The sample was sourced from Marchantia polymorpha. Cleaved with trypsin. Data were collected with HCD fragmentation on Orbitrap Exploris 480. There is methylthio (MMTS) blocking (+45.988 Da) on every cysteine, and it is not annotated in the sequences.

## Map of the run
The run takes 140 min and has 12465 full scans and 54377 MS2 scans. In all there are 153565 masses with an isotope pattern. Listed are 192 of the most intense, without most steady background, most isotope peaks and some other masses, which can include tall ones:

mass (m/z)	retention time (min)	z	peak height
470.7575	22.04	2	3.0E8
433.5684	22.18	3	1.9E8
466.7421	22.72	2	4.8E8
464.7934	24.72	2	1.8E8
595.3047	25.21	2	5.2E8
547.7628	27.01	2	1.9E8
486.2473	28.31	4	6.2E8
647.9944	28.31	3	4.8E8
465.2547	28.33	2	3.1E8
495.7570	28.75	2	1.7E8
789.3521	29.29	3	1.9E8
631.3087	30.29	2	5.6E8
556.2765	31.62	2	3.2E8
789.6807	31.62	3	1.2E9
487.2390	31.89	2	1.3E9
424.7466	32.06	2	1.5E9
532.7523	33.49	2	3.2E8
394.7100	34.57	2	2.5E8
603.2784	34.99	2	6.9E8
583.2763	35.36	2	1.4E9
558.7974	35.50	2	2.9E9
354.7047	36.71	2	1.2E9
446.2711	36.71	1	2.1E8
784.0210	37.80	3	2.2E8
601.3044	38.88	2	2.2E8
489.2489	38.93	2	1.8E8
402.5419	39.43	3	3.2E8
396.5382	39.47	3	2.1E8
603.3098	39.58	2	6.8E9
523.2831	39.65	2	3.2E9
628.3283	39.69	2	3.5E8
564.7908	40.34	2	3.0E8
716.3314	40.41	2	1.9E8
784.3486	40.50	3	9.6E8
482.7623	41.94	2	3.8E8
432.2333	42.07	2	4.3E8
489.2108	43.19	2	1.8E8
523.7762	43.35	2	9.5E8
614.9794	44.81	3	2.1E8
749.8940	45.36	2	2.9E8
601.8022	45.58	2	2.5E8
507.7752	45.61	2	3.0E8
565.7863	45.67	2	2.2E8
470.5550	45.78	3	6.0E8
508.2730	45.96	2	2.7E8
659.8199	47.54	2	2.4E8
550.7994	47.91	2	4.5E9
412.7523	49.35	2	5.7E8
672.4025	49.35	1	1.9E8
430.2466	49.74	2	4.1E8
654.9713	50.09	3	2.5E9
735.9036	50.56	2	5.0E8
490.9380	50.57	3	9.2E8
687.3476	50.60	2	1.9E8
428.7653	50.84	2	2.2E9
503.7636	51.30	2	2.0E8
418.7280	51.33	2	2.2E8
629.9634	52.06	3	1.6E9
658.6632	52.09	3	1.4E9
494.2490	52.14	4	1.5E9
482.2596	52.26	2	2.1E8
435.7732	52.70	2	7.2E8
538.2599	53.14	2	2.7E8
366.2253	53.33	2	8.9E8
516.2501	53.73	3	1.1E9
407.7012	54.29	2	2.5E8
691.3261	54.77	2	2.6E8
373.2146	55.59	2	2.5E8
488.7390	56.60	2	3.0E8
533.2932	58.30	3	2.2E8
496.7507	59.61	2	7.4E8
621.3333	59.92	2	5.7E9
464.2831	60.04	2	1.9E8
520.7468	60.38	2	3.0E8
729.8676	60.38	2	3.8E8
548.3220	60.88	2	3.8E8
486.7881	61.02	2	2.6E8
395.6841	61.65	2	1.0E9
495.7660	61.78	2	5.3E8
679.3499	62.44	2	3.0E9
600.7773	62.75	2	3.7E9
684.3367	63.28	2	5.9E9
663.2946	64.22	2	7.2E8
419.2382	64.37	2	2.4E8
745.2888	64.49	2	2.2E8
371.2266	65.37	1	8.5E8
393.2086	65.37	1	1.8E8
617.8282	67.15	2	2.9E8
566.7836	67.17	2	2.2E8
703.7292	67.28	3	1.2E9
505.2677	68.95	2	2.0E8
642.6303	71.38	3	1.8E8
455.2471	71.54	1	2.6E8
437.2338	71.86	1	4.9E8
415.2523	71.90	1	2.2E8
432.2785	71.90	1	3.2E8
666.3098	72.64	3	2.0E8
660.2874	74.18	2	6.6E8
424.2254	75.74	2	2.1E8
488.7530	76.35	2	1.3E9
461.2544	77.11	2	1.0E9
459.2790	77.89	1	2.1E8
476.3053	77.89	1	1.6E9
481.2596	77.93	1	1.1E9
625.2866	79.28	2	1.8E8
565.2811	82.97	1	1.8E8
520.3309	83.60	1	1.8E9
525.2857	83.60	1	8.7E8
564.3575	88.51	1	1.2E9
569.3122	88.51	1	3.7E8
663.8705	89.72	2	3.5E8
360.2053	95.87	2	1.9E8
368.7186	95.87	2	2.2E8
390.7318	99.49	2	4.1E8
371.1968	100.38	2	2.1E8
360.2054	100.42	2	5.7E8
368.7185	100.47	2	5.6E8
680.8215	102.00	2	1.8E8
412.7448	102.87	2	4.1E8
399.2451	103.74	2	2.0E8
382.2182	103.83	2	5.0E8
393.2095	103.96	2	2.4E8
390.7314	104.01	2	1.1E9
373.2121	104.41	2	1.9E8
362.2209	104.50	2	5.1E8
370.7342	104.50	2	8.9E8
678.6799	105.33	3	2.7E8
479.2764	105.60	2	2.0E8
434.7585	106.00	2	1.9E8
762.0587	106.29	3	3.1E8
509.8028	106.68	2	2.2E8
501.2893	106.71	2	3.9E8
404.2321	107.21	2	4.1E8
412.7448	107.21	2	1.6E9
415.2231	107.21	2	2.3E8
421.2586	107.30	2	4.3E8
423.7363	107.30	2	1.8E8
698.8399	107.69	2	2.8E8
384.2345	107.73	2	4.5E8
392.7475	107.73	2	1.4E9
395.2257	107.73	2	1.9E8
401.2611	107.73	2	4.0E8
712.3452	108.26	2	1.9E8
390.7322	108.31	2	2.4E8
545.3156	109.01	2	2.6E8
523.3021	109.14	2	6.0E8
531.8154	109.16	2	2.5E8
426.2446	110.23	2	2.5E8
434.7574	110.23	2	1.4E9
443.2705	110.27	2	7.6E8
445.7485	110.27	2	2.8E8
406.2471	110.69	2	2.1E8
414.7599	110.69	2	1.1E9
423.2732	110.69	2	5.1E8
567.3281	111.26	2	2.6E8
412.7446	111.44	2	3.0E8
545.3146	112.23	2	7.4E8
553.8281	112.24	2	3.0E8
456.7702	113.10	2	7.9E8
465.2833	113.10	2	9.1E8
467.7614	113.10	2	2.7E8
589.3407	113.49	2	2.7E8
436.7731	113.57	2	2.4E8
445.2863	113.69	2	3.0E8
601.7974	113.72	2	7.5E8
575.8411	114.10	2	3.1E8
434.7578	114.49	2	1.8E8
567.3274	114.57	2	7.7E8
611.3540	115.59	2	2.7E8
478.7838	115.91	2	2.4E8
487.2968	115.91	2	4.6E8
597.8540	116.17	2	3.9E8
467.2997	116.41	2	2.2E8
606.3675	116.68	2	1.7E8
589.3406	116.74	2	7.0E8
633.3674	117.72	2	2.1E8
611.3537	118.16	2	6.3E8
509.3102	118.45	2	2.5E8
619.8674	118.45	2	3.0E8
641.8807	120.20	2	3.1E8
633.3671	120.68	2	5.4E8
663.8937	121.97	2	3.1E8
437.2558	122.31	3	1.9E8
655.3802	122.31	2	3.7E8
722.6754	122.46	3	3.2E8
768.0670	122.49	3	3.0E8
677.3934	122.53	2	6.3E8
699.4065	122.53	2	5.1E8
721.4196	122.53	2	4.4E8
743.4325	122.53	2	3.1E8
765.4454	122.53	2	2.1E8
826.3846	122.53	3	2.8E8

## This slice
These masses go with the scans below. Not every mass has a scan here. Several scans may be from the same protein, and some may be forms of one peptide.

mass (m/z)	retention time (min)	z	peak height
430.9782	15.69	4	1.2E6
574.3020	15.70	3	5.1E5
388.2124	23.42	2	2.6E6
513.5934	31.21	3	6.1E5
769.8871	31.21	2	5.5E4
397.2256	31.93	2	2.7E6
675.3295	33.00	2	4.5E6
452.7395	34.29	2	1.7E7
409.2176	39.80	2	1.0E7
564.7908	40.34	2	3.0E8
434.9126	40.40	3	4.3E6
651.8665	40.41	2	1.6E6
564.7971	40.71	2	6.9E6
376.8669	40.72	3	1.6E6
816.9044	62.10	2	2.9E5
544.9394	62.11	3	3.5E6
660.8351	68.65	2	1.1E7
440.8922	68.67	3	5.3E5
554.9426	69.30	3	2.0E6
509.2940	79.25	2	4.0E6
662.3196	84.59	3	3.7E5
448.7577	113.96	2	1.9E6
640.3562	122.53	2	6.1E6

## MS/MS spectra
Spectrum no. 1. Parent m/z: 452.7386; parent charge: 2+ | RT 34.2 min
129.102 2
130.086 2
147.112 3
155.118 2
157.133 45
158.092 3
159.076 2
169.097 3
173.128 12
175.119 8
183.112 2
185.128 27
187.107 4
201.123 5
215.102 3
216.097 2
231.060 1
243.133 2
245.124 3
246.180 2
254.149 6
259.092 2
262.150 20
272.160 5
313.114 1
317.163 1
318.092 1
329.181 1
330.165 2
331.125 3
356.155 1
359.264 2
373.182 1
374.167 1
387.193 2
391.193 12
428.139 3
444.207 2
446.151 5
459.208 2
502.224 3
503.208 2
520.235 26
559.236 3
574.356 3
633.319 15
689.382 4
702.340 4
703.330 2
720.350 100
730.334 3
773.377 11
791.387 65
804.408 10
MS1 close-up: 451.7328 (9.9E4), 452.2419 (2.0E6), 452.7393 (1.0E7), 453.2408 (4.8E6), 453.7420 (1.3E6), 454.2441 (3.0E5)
Peptide: IASLEESR
Probability: 99%
Assignments:
175.119: y1
262.150: y2
391.193: y3
520.235: y4
633.319: y5
317.163: y5++
720.350: y6
791.387: y7
185.128: b2
272.160: b3
158.092: y1-NH3
245.124: y2-NH3
373.182: y3-H2O
374.167: y3-NH3
502.224: y4-H2O
503.208: y4-NH3
702.340: y6-H2O
703.330: y6-NH3
773.377: y7-H2O
387.193: y7-H2O++
254.149: b3-H2O
157.133: a2
159.076: internal AS
173.128: internal SL-CO
183.112: internal SL-H2O
201.123: internal SL
243.133: internal LE
259.092: internal EE
330.165: internal SLE
459.208: internal SLEE

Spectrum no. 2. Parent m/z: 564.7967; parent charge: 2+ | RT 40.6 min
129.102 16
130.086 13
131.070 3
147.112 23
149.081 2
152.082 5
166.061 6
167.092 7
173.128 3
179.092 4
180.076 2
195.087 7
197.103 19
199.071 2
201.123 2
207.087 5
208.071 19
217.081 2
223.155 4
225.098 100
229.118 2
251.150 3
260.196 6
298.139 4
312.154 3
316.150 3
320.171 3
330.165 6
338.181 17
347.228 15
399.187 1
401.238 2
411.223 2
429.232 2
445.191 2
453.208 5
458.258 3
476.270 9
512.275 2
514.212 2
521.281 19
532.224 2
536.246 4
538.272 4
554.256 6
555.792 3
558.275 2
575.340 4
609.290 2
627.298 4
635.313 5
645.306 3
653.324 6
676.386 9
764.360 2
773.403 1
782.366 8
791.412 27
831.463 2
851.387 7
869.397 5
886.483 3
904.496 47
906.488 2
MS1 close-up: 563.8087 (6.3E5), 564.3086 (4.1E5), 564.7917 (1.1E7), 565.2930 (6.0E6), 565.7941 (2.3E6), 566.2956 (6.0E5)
Peptide: SHLDTVESLK
Probability: 99%
Assignments:
147.112: y1
260.196: y2
347.228: y3
476.270: y4
575.340: y5
676.386: y6
791.412: y7
904.496: y8
521.281: y9++
225.098: b2
338.181: b3
453.208: b4
554.256: b5
653.324: b6
782.366: b7
869.397: b8
129.102: y1-H2O
130.086: y1-NH3
458.258: y4-H2O
773.403: y7-H2O
886.483: y8-H2O
512.275: y9-H2O++
207.087: b2-H2O
320.171: b3-H2O
536.246: b5-H2O
635.313: b6-H2O
764.360: b7-H2O
851.387: b8-H2O
197.103: a2
555.792: prec-H2O++
173.128: internal TV-CO
199.071: internal DT-H2O
201.123: internal TV
217.081: internal DT
223.155: internal HL-CO
229.118: internal LD
251.150: internal HL
298.139: internal DTV-H2O
312.154: internal LDT-H2O
316.150: internal DTV
330.165: internal LDT
429.232: internal LDTV
445.191: internal DTVE

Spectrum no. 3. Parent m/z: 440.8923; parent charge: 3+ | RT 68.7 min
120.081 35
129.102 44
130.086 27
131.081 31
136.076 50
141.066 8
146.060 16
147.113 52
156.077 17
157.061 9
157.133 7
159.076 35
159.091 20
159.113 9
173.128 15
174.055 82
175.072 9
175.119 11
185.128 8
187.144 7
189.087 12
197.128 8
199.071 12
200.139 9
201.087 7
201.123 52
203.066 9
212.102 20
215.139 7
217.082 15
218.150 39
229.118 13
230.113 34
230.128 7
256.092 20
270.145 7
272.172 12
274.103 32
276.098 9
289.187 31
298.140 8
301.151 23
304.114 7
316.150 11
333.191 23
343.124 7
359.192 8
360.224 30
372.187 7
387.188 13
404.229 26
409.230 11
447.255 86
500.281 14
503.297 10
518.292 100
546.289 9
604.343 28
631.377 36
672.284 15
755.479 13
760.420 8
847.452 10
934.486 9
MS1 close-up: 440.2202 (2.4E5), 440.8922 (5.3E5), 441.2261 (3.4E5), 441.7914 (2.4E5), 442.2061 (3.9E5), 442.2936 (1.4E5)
Peptide: ASDLSSELASAAAK
Probability: 99%
Assignments:
147.113: y1
218.150: y2
289.187: y3
360.224: y4
447.255: y5
518.292: y6
631.377: y7
760.420: y8
847.452: y9
934.486: y10
159.076: b2
274.103: b3
387.188: b4
129.102: y1-H2O
130.086: y1-NH3
200.139: y2-H2O
201.123: y2-NH3
500.281: y6-H2O
141.066: b2-H2O
256.092: b3-H2O
672.284: b7-H2O
131.081: a2
359.192: a4
157.061: internal SS-H2O
157.133: internal LA-CO
175.072: internal SS
185.128: internal LA
189.087: internal SE-CO
199.071: internal SE-H2O
203.066: internal SD
212.102: internal ASA-H2O
217.082: internal SE
229.118: internal DL
230.113: internal ASA
298.140: internal SDL-H2O
301.151: internal ASAA
304.114: internal SSE
316.150: internal SDL

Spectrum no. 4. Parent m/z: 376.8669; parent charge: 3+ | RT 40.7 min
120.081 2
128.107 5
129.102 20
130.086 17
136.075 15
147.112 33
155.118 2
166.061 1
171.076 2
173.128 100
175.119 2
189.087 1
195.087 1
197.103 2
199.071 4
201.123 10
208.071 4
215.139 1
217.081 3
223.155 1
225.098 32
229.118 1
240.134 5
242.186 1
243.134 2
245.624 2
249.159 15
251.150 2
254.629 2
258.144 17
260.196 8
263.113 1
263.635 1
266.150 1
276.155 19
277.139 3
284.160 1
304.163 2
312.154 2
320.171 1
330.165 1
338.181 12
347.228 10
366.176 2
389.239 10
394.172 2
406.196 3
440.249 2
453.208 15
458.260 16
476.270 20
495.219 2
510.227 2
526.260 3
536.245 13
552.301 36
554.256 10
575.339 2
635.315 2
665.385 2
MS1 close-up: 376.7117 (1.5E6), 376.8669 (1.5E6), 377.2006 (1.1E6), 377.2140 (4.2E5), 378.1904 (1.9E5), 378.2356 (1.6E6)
Same neutral mass as scan 2, in a different charge state and at about the same time. Shared peaks include that scan's b3, b4, b5, y1, y2, y3, y4 and y5.
Peptide: SHLDTVESLK
Probability: 99%
Assignments:
147.112: y1
260.196: y2
347.228: y3
476.270: y4
575.339: y5
225.098: b2
338.181: b3
453.208: b4
554.256: b5
129.102: y1-H2O
130.086: y1-NH3
242.186: y2-H2O
458.260: y4-H2O
320.171: b3-H2O
536.245: b5-H2O
635.315: b6-H2O
197.103: a2
526.260: a5
312.154: internal LDT-H2O
330.165: internal LDT
366.176: internal HLD

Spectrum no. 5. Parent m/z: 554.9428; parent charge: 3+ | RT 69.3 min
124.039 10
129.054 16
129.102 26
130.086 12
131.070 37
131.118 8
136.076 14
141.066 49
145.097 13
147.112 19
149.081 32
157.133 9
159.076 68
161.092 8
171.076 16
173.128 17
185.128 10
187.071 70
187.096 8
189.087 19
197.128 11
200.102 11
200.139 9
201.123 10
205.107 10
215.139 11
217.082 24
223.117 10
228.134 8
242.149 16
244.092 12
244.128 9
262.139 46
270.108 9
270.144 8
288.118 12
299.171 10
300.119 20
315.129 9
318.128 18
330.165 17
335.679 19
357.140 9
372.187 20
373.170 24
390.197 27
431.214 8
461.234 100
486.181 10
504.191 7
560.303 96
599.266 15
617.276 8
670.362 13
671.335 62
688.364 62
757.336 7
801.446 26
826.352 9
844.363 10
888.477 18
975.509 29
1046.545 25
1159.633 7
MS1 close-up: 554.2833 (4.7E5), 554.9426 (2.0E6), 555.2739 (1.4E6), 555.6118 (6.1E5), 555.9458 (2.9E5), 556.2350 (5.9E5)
Peptide: GETSELASSLQVAQDK
Probability: 99%
Assignments:
147.112: y1
262.139: y2
390.197: y3
461.234: y4
560.303: y5
688.364: y6
801.446: y7
888.477: y8
975.509: y9
1046.545: y10
1159.633: y11
187.071: b2
288.118: b3
504.191: b5
617.276: b6
129.102: y1-H2O
130.086: y1-NH3
244.128: y2-H2O
372.187: y3-H2O
373.170: y3-NH3
671.335: y6-NH3
335.679: y6-H2O++
270.108: b3-H2O
357.140: b4-H2O
486.181: b5-H2O
599.266: b6-H2O
757.336: b8-H2O
844.363: b9-H2O
159.076: a2
157.133: internal LA-CO
161.092: internal TS-CO
171.076: internal TS-H2O
173.128: internal SL-CO
185.128: internal LA
189.087: internal TS
200.102: internal AQ
200.139: internal QV-CO
201.123: internal SL
217.082: internal SE
228.134: internal QV
242.149: internal LQ
244.092: internal QD
299.171: internal QVA
300.119: internal ETS-H2O
315.129: internal AQD
318.128: internal ETS
330.165: internal SEL
431.214: internal TSEL

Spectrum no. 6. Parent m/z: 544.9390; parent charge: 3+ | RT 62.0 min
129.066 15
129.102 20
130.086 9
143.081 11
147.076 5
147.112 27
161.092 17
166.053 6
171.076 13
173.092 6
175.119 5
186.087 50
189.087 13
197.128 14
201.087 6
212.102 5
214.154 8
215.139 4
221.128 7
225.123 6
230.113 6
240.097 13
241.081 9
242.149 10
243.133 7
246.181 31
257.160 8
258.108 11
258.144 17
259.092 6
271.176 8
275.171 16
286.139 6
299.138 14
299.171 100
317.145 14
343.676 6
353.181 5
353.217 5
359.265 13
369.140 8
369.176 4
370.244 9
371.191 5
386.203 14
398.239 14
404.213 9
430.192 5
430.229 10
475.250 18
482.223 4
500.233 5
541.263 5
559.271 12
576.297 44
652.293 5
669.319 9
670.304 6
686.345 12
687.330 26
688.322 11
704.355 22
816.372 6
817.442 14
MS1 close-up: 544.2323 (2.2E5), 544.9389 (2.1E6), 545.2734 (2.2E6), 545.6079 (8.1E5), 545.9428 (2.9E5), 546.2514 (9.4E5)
Peptide: STQLEEQLQTAEQK
Probability: 99%
Assignments:
147.112: y1
275.171: y2
404.213: y3
475.250: y4
576.297: y5
704.355: y6
817.442: y7
189.087: b2
317.145: b3
430.229: b4
559.271: b5
816.372: b7
129.102: y1-H2O
130.086: y1-NH3
257.160: y2-H2O
258.144: y2-NH3
386.203: y3-H2O
686.345: y6-H2O
687.330: y6-NH3
343.676: y6-H2O++
171.076: b2-H2O
299.138: b3-H2O
541.263: b5-H2O
670.304: b6-H2O
161.092: a2
173.092: internal TA
201.087: internal AE
212.102: internal TQ-H2O
214.154: internal QL-CO
215.139: internal LE-CO
225.123: internal LE-H2O
230.113: internal TQ
240.097: internal EQ-H2O
241.081: internal EE-H2O
242.149: internal QL
243.133: internal LE
258.108: internal EQ
259.092: internal EE
353.181: internal QLE-H2O
371.191: internal QLE
430.192: internal QTAE
500.233: internal QLEE

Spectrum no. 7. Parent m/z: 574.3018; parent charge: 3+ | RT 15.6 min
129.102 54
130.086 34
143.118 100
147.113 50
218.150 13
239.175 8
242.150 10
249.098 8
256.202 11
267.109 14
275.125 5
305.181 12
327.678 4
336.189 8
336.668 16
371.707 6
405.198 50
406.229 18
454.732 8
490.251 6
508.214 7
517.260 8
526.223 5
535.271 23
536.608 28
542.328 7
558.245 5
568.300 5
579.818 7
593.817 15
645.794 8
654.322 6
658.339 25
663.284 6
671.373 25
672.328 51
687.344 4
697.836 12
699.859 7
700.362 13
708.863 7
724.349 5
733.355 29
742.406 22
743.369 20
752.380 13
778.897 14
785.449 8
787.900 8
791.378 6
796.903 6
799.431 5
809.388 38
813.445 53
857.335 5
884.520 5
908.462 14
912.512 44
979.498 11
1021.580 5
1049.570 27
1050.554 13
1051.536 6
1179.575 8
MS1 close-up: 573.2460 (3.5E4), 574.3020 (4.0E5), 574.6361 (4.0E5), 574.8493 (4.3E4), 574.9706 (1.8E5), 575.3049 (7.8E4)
Peptide: LK(+14.02)ASQEAAVHHETSAK
Probability: 85%
Assignments:
147.113: y1
218.150: y2
305.181: y3
406.229: y4
535.271: y5
672.328: y6
336.668: y6++
809.388: y7
405.198: y7++
908.462: y8
454.732: y8++
979.498: y9
490.251: y9++
1179.575: y11
654.322: y12++
697.836: y13++
733.355: y14++
536.608: y15+++
256.202: b2
542.328: b5
671.373: b6
336.189: b6++
742.406: b7
371.707: b7++
813.445: b8
912.512: b9
1049.570: b10
593.817: b11++
658.339: b12++
708.863: b13++
752.380: b14++
787.900: b15++
129.102: y1-H2O
130.086: y1-NH3
517.260: y5-H2O
791.378: y7-H2O
724.349: y14-H2O++
239.175: b2-NH3
327.678: b6-NH3++
699.859: b13-H2O++
743.369: b14-H2O++
778.897: b15-H2O++
785.449: a8
884.520: a9
1021.580: a10
568.300: prec-H2O+++
242.150: internal AAV
249.098: internal HE-H2O
267.109: internal HE
275.125: internal HH

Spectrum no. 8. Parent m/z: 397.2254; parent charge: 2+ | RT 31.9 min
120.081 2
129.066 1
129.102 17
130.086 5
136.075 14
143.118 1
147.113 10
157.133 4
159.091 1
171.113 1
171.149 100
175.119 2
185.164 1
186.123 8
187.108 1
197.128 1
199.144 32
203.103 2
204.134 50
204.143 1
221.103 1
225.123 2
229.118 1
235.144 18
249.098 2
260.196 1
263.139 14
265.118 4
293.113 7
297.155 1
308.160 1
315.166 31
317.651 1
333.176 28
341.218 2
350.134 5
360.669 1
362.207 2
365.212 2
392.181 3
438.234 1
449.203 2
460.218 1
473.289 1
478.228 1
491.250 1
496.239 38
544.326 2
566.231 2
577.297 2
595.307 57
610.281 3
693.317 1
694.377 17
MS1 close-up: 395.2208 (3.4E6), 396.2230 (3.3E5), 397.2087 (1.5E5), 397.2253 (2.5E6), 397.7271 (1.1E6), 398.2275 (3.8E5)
Peptide: VVVYEGK
Probability: 99%
Assignments:
147.113: y1
204.134: y2
333.176: y3
496.239: y4
595.307: y5
694.377: y6
199.144: b2
129.102: y1-H2O
130.086: y1-NH3
186.123: y2-H2O
187.108: y2-NH3
315.166: y3-H2O
478.228: y4-H2O
577.297: y5-H2O
171.149: a2
235.144: internal VY-CO
263.139: internal VY
265.118: internal YE-CO
293.113: internal YE
350.134: internal YEG
362.207: internal VVY
392.181: internal VYE
449.203: internal VYEG
491.250: internal VVYE
136.075: imm. Y

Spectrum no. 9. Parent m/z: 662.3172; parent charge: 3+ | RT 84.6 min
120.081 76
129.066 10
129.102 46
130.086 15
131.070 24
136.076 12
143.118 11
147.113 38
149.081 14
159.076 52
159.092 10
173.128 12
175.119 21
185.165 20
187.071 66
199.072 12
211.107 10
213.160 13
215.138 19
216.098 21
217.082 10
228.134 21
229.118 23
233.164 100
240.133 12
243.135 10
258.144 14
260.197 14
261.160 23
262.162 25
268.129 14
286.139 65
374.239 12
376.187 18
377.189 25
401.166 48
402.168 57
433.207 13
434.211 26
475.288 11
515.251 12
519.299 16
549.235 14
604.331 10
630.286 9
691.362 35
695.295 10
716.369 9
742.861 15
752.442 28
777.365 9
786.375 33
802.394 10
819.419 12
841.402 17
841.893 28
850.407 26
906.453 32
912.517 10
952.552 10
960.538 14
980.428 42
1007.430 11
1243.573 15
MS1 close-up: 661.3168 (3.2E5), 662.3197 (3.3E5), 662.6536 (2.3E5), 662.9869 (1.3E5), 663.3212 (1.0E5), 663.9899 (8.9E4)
Peptide: DAVQSLQTDVSQSETNLK + a sodium ion in place of a proton (+21.982 Da) (site open)
Probability: 90%
Assignments:
147.113: y1
260.197: y2
374.239: y3
475.288: y4
604.331: y5
691.362: y6
819.419: y7
906.453: y8
1243.573: y11
742.861: y13++
786.375: y14++
850.407: y15++
187.071: b2
286.139: b3
980.428: b9
129.102: y1-H2O
130.086: y1-NH3
802.394: y7-NH3
841.402: y15-H2O++
841.893: y15-NH3++
268.129: b3-H2O
159.076: a2
258.144: a3

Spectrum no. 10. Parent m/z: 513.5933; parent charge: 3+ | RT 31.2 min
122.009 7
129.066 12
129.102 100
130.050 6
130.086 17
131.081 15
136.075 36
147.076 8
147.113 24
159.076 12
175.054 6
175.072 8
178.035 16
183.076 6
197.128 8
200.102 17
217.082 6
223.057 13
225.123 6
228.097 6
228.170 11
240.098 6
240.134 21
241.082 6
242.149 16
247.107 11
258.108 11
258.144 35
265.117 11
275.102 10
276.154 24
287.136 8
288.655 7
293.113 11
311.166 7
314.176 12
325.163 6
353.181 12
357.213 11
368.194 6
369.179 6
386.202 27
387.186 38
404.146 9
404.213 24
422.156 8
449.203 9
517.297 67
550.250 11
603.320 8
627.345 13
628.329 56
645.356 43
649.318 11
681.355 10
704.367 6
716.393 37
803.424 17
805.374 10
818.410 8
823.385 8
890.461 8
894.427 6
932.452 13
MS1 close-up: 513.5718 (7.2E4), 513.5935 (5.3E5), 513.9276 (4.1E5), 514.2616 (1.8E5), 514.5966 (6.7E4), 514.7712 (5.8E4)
Peptide: VKEYESSAQLQEK
Probability: 99%
Assignments:
147.113: y1
276.154: y2
404.213: y3
517.297: y4
645.356: y5
716.393: y6
803.424: y7
890.461: y8
228.170: b2
357.213: b3
649.318: b5
325.163: b5++
823.385: b7
894.427: b8
129.102: y1-H2O
130.086: y1-NH3
258.144: y2-H2O
386.202: y3-H2O
387.186: y3-NH3
627.345: y5-H2O
628.329: y5-NH3
314.176: y5-H2O++
805.374: b7-H2O
131.081: internal SA-CO
147.076: internal SS-CO
159.076: internal SA
175.072: internal SS
200.102: internal AQ
217.082: internal ES
240.098: internal QE-H2O
242.149: internal QL
258.108: internal QE
265.117: internal EY-CO
275.102: internal EY-H2O
287.136: internal SAQ
293.113: internal EY
404.146: internal EYE-H2O
422.156: internal EYE
550.250: internal KEYE
136.075: imm. Y

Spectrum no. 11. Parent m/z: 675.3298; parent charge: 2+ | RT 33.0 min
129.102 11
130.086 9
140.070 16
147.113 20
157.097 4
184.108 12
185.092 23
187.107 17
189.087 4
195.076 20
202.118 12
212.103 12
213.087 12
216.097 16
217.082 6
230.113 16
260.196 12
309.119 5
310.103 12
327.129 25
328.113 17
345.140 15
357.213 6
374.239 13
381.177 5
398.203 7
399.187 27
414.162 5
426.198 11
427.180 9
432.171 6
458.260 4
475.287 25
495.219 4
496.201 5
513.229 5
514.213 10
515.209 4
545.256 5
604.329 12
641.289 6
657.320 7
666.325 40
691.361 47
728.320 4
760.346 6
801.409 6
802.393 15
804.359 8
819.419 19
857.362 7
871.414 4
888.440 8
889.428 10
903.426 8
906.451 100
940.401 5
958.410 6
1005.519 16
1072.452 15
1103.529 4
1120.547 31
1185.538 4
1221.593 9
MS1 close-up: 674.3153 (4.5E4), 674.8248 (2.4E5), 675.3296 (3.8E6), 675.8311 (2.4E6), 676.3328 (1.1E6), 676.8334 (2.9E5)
Relative to scan 9, the neutral mass is about 635.28 Da lighter. Recurring here: scan 9's y1, y2, y3, y4, y5, y6, y7 and y8. Moved by the same mass: that scan's b9 to 345.140 (b3 here).
Peptide: QTDVSQSETNLK
Probability: 99%
Assignments:
147.113: y1
260.196: y2
374.239: y3
475.287: y4
604.329: y5
691.361: y6
819.419: y7
906.451: y8
1005.519: y9
1120.547: y10
1221.593: y11
230.113: b2
345.140: b3
129.102: y1-H2O
130.086: y1-NH3
357.213: y3-NH3
458.260: y4-NH3
801.409: y7-H2O
802.393: y7-NH3
888.440: y8-H2O
889.428: y8-NH3
1103.529: y10-NH3
212.103: b2-H2O
213.087: b2-NH3
327.129: b3-H2O
328.113: b3-NH3
426.198: b4-H2O
427.180: b4-NH3
513.229: b5-H2O
514.213: b5-NH3
641.289: b6-H2O
728.320: b7-H2O
857.362: b8-H2O
958.410: b9-H2O
1072.452: b10-H2O
1185.538: b11-H2O
202.118: a2
666.325: prec-H2O++
187.107: internal VS
189.087: internal TD-CO
216.097: internal SQ
217.082: internal TD
432.171: internal SQSE

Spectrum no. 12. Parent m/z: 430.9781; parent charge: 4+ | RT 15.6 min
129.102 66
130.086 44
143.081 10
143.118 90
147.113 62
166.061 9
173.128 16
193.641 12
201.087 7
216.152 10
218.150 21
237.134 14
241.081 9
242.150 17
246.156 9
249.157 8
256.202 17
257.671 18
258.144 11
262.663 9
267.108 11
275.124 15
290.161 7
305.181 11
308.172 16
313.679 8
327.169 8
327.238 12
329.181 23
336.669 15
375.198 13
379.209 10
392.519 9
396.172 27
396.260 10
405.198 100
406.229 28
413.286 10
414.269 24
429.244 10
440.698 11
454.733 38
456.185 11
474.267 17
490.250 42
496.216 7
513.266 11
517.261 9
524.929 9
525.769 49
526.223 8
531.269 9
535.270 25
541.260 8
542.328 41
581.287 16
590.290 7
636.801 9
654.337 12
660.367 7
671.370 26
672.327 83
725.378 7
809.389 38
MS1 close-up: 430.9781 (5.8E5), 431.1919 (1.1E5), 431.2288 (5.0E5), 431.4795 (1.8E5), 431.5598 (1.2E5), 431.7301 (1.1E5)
The same neutral mass as scan 7, in a different charge state and at about the same time. Recurring here: that scan's y4, y5, y6, y6++, y7, y7++, y8++ and y9++.
Peptide: LK(+14.02)ASQEAAVHHETSAK
Probability: 85%
Assignments:
147.113: y1
218.150: y2
305.181: y3
406.229: y4
535.270: y5
672.327: y6
336.669: y6++
809.389: y7
405.198: y7++
454.733: y8++
490.250: y9++
327.169: y9+++
525.769: y10++
590.290: y11++
256.202: b2
327.238: b3
414.269: b4
542.328: b5
671.370: b6
129.102: y1-H2O
130.086: y1-NH3
517.261: y5-H2O
581.287: y11-H2O++
396.260: b4-H2O
262.663: b5-H2O++
725.378: b7-NH3
143.081: internal AA
201.087: internal EA
237.134: internal VH
242.150: internal AAV
267.108: internal HE
275.124: internal HH
308.172: internal AVH
379.209: internal AAVH
429.244: internal K(+14.02)ASQ

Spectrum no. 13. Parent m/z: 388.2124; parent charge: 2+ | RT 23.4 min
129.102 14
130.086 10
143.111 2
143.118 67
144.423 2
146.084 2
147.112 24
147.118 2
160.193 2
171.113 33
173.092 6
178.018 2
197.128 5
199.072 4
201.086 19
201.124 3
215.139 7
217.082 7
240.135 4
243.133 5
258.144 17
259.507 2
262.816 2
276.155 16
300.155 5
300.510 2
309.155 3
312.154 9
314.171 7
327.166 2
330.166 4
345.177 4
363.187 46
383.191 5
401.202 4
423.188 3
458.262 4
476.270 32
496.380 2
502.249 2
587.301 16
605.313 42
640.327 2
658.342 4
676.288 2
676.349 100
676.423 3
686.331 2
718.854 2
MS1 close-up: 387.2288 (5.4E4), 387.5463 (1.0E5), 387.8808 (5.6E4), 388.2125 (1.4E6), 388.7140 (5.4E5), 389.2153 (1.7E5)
Peptide: VAELSEK
Probability: 99%
Assignments:
147.112: y1
276.155: y2
363.187: y3
476.270: y4
605.313: y5
676.349: y6
171.113: b2
300.155: b3
129.102: y1-H2O
130.086: y1-NH3
258.144: y2-H2O
345.177: y3-H2O
458.262: y4-H2O
587.301: y5-H2O
658.342: y6-H2O
330.166: y6-NH3++
143.118: a2
173.092: internal AE-CO
199.072: internal SE-H2O
201.086: internal AE
201.124: internal LS
215.139: internal EL-CO
217.082: internal SE
243.133: internal EL
314.171: internal AEL
401.202: internal AELS

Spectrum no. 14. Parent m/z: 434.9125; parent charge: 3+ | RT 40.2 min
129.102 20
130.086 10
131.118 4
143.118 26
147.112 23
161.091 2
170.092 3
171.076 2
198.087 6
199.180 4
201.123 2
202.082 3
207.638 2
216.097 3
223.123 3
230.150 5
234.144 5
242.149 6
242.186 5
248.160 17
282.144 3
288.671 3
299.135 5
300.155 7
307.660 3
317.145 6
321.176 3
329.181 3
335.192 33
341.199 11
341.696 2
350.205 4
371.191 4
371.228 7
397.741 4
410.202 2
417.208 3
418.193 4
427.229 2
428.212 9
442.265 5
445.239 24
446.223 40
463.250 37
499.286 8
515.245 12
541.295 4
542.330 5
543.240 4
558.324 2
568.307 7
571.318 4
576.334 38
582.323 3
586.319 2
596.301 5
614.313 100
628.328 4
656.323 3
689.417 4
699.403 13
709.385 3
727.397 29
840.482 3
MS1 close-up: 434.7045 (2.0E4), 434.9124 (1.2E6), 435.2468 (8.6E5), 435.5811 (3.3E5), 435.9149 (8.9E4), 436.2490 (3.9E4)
Peptide: VK(+14.02)EAGDLLQSTK
Probability: 85%
Assignments:
147.112: y1
248.160: y2
335.192: y3
463.250: y4
576.334: y5
288.671: y5++
689.417: y6
242.186: b2
371.228: b3
442.265: b4
499.286: b5
614.313: b6
307.660: b6++
727.397: b7
840.482: b8
129.102: y1-H2O
130.086: y1-NH3
230.150: y2-H2O
445.239: y4-H2O
446.223: y4-NH3
223.123: y4-H2O++
558.324: y5-H2O
596.301: b6-H2O
709.385: b7-H2O
586.319: a6
699.403: a7
198.087: internal QS-H2O
216.097: internal QS
242.149: internal LQ
299.135: internal QST-H2O
317.145: internal QST
329.181: internal LQS

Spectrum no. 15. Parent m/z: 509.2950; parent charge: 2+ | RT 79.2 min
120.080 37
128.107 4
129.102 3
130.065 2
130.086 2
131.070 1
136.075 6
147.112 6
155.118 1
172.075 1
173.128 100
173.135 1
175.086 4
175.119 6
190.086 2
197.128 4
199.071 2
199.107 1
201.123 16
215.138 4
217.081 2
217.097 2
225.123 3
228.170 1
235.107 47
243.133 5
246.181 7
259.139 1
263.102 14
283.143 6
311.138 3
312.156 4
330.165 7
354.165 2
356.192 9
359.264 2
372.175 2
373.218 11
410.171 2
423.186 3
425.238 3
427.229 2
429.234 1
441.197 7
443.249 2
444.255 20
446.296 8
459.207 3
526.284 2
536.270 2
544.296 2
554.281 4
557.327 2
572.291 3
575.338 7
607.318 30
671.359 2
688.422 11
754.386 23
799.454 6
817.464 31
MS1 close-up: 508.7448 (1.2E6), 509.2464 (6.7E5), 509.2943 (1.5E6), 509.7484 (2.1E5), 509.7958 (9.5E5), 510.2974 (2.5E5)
Peptide: SIELESLVK
Probability: 99%
Assignments:
147.112: y1
246.181: y2
359.264: y3
446.296: y4
575.338: y5
688.422: y6
817.464: y7
201.123: b2
330.165: b3
443.249: b4
572.291: b5
129.102: y1-H2O
130.086: y1-NH3
228.170: y2-H2O
215.138: y4-NH3++
557.327: y5-H2O
799.454: y7-H2O
312.156: b3-H2O
425.238: b4-H2O
554.281: b5-H2O
173.128: a2
544.296: a5
199.071: internal ES-H2O
217.081: internal ES
225.123: internal IE-H2O
243.133: internal IE
354.165: internal ELE-H2O
372.175: internal ELE
429.234: internal ESLV
459.207: internal ELES

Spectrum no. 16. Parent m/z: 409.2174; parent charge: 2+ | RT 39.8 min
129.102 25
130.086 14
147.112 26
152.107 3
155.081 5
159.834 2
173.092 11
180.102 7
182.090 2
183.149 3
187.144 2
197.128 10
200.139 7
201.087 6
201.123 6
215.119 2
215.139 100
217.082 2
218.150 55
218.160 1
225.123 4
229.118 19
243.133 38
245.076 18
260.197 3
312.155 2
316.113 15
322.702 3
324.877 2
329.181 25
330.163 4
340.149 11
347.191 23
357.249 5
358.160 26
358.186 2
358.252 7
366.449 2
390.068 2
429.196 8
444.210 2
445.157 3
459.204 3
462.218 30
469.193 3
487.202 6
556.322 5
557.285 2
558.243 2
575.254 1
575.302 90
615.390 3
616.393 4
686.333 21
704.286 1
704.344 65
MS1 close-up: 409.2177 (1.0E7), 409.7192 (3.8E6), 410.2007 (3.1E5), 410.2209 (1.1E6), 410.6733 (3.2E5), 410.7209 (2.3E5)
Peptide: LELDEAK
Probability: 99%
Assignments:
147.112: y1
218.150: y2
347.191: y3
462.218: y4
575.302: y5
704.344: y6
243.133: b2
129.102: y1-H2O
130.086: y1-NH3
200.139: y2-H2O
201.123: y2-NH3
329.181: y3-H2O
330.163: y3-NH3
444.210: y4-H2O
686.333: y6-H2O
225.123: b2-H2O
215.139: a2
173.092: internal EA-CO
201.087: internal EA
217.082: internal DE-CO
229.118: internal LD
245.076: internal DE
316.113: internal DEA
340.149: internal ELD-H2O
358.160: internal ELD
429.196: internal LDEA
487.202: internal ELDE

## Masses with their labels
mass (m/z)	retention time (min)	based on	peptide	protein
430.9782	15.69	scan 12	LK(+14.02)ASQEAAVHHETSAK	Uncharacterized protein (A0A176VM78)
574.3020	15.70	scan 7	LK(+14.02)ASQEAAVHHETSAK	Uncharacterized protein (A0A176VM78)
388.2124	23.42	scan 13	VAELSEK	Uncharacterized protein (A0A176VM78)
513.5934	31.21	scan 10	VKEYESSAQLQEK	Uncharacterized protein (A0A176VM78)
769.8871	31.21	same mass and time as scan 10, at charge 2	VKEYESSAQLQEK	Uncharacterized protein (A0A176VM78)
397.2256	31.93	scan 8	VVVYEGK	Uncharacterized protein (A0A176VM78)
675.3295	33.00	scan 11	QTDVSQSETNLK	Uncharacterized protein (A0A176VM78)
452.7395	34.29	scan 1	IASLEESR	Uncharacterized protein (A0A176VM78)
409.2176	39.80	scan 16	LELDEAK	Uncharacterized protein (A0A176VM78)
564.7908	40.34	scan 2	SHLDTVESLK	Uncharacterized protein (A0A176VM78)
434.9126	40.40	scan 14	VK(+14.02)EAGDLLQSTK	Uncharacterized protein (A0A176VM78)
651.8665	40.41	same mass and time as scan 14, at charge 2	VK(+14.02)EAGDLLQSTK	Uncharacterized protein (A0A176VM78)
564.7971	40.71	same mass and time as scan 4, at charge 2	SHLDTVESLK	Uncharacterized protein (A0A176VM78)
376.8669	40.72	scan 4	SHLDTVESLK	Uncharacterized protein (A0A176VM78)
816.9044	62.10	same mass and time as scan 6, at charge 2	STQLEEQLQTAEQK	Uncharacterized protein (A0A176VM78)
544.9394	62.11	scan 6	STQLEEQLQTAEQK	Uncharacterized protein (A0A176VM78)
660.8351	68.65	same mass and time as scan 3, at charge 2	ASDLSSELASAAAK	Uncharacterized protein (A0A176VM78)
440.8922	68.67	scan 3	ASDLSSELASAAAK	Uncharacterized protein (A0A176VM78)
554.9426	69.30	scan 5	GETSELASSLQVAQDK	Uncharacterized protein (A0A176VM78)
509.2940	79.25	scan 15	SIELESLVK	Uncharacterized protein (A0A176VM78)
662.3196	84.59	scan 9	DAVQSLQTDVSQSETNLK plus a sodium ion in place of a proton (+21.982 Da), site not determined	Uncharacterized protein (A0A176VM78)
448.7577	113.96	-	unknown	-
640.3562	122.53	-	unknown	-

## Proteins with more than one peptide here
- Scans 1, 2, 3, 4, 5, 6, 7, 8, 9, 10, 11, 12, 13, 14, 15 and 16: 14 peptides of Uncharacterized protein (AXG93_3256s1110, A0A176VM78). These scans cover residues 586-599, 635-643, 651-660, 670-700, 727-744, 764-790, 806-831 and 869-884 of its 1312 residues.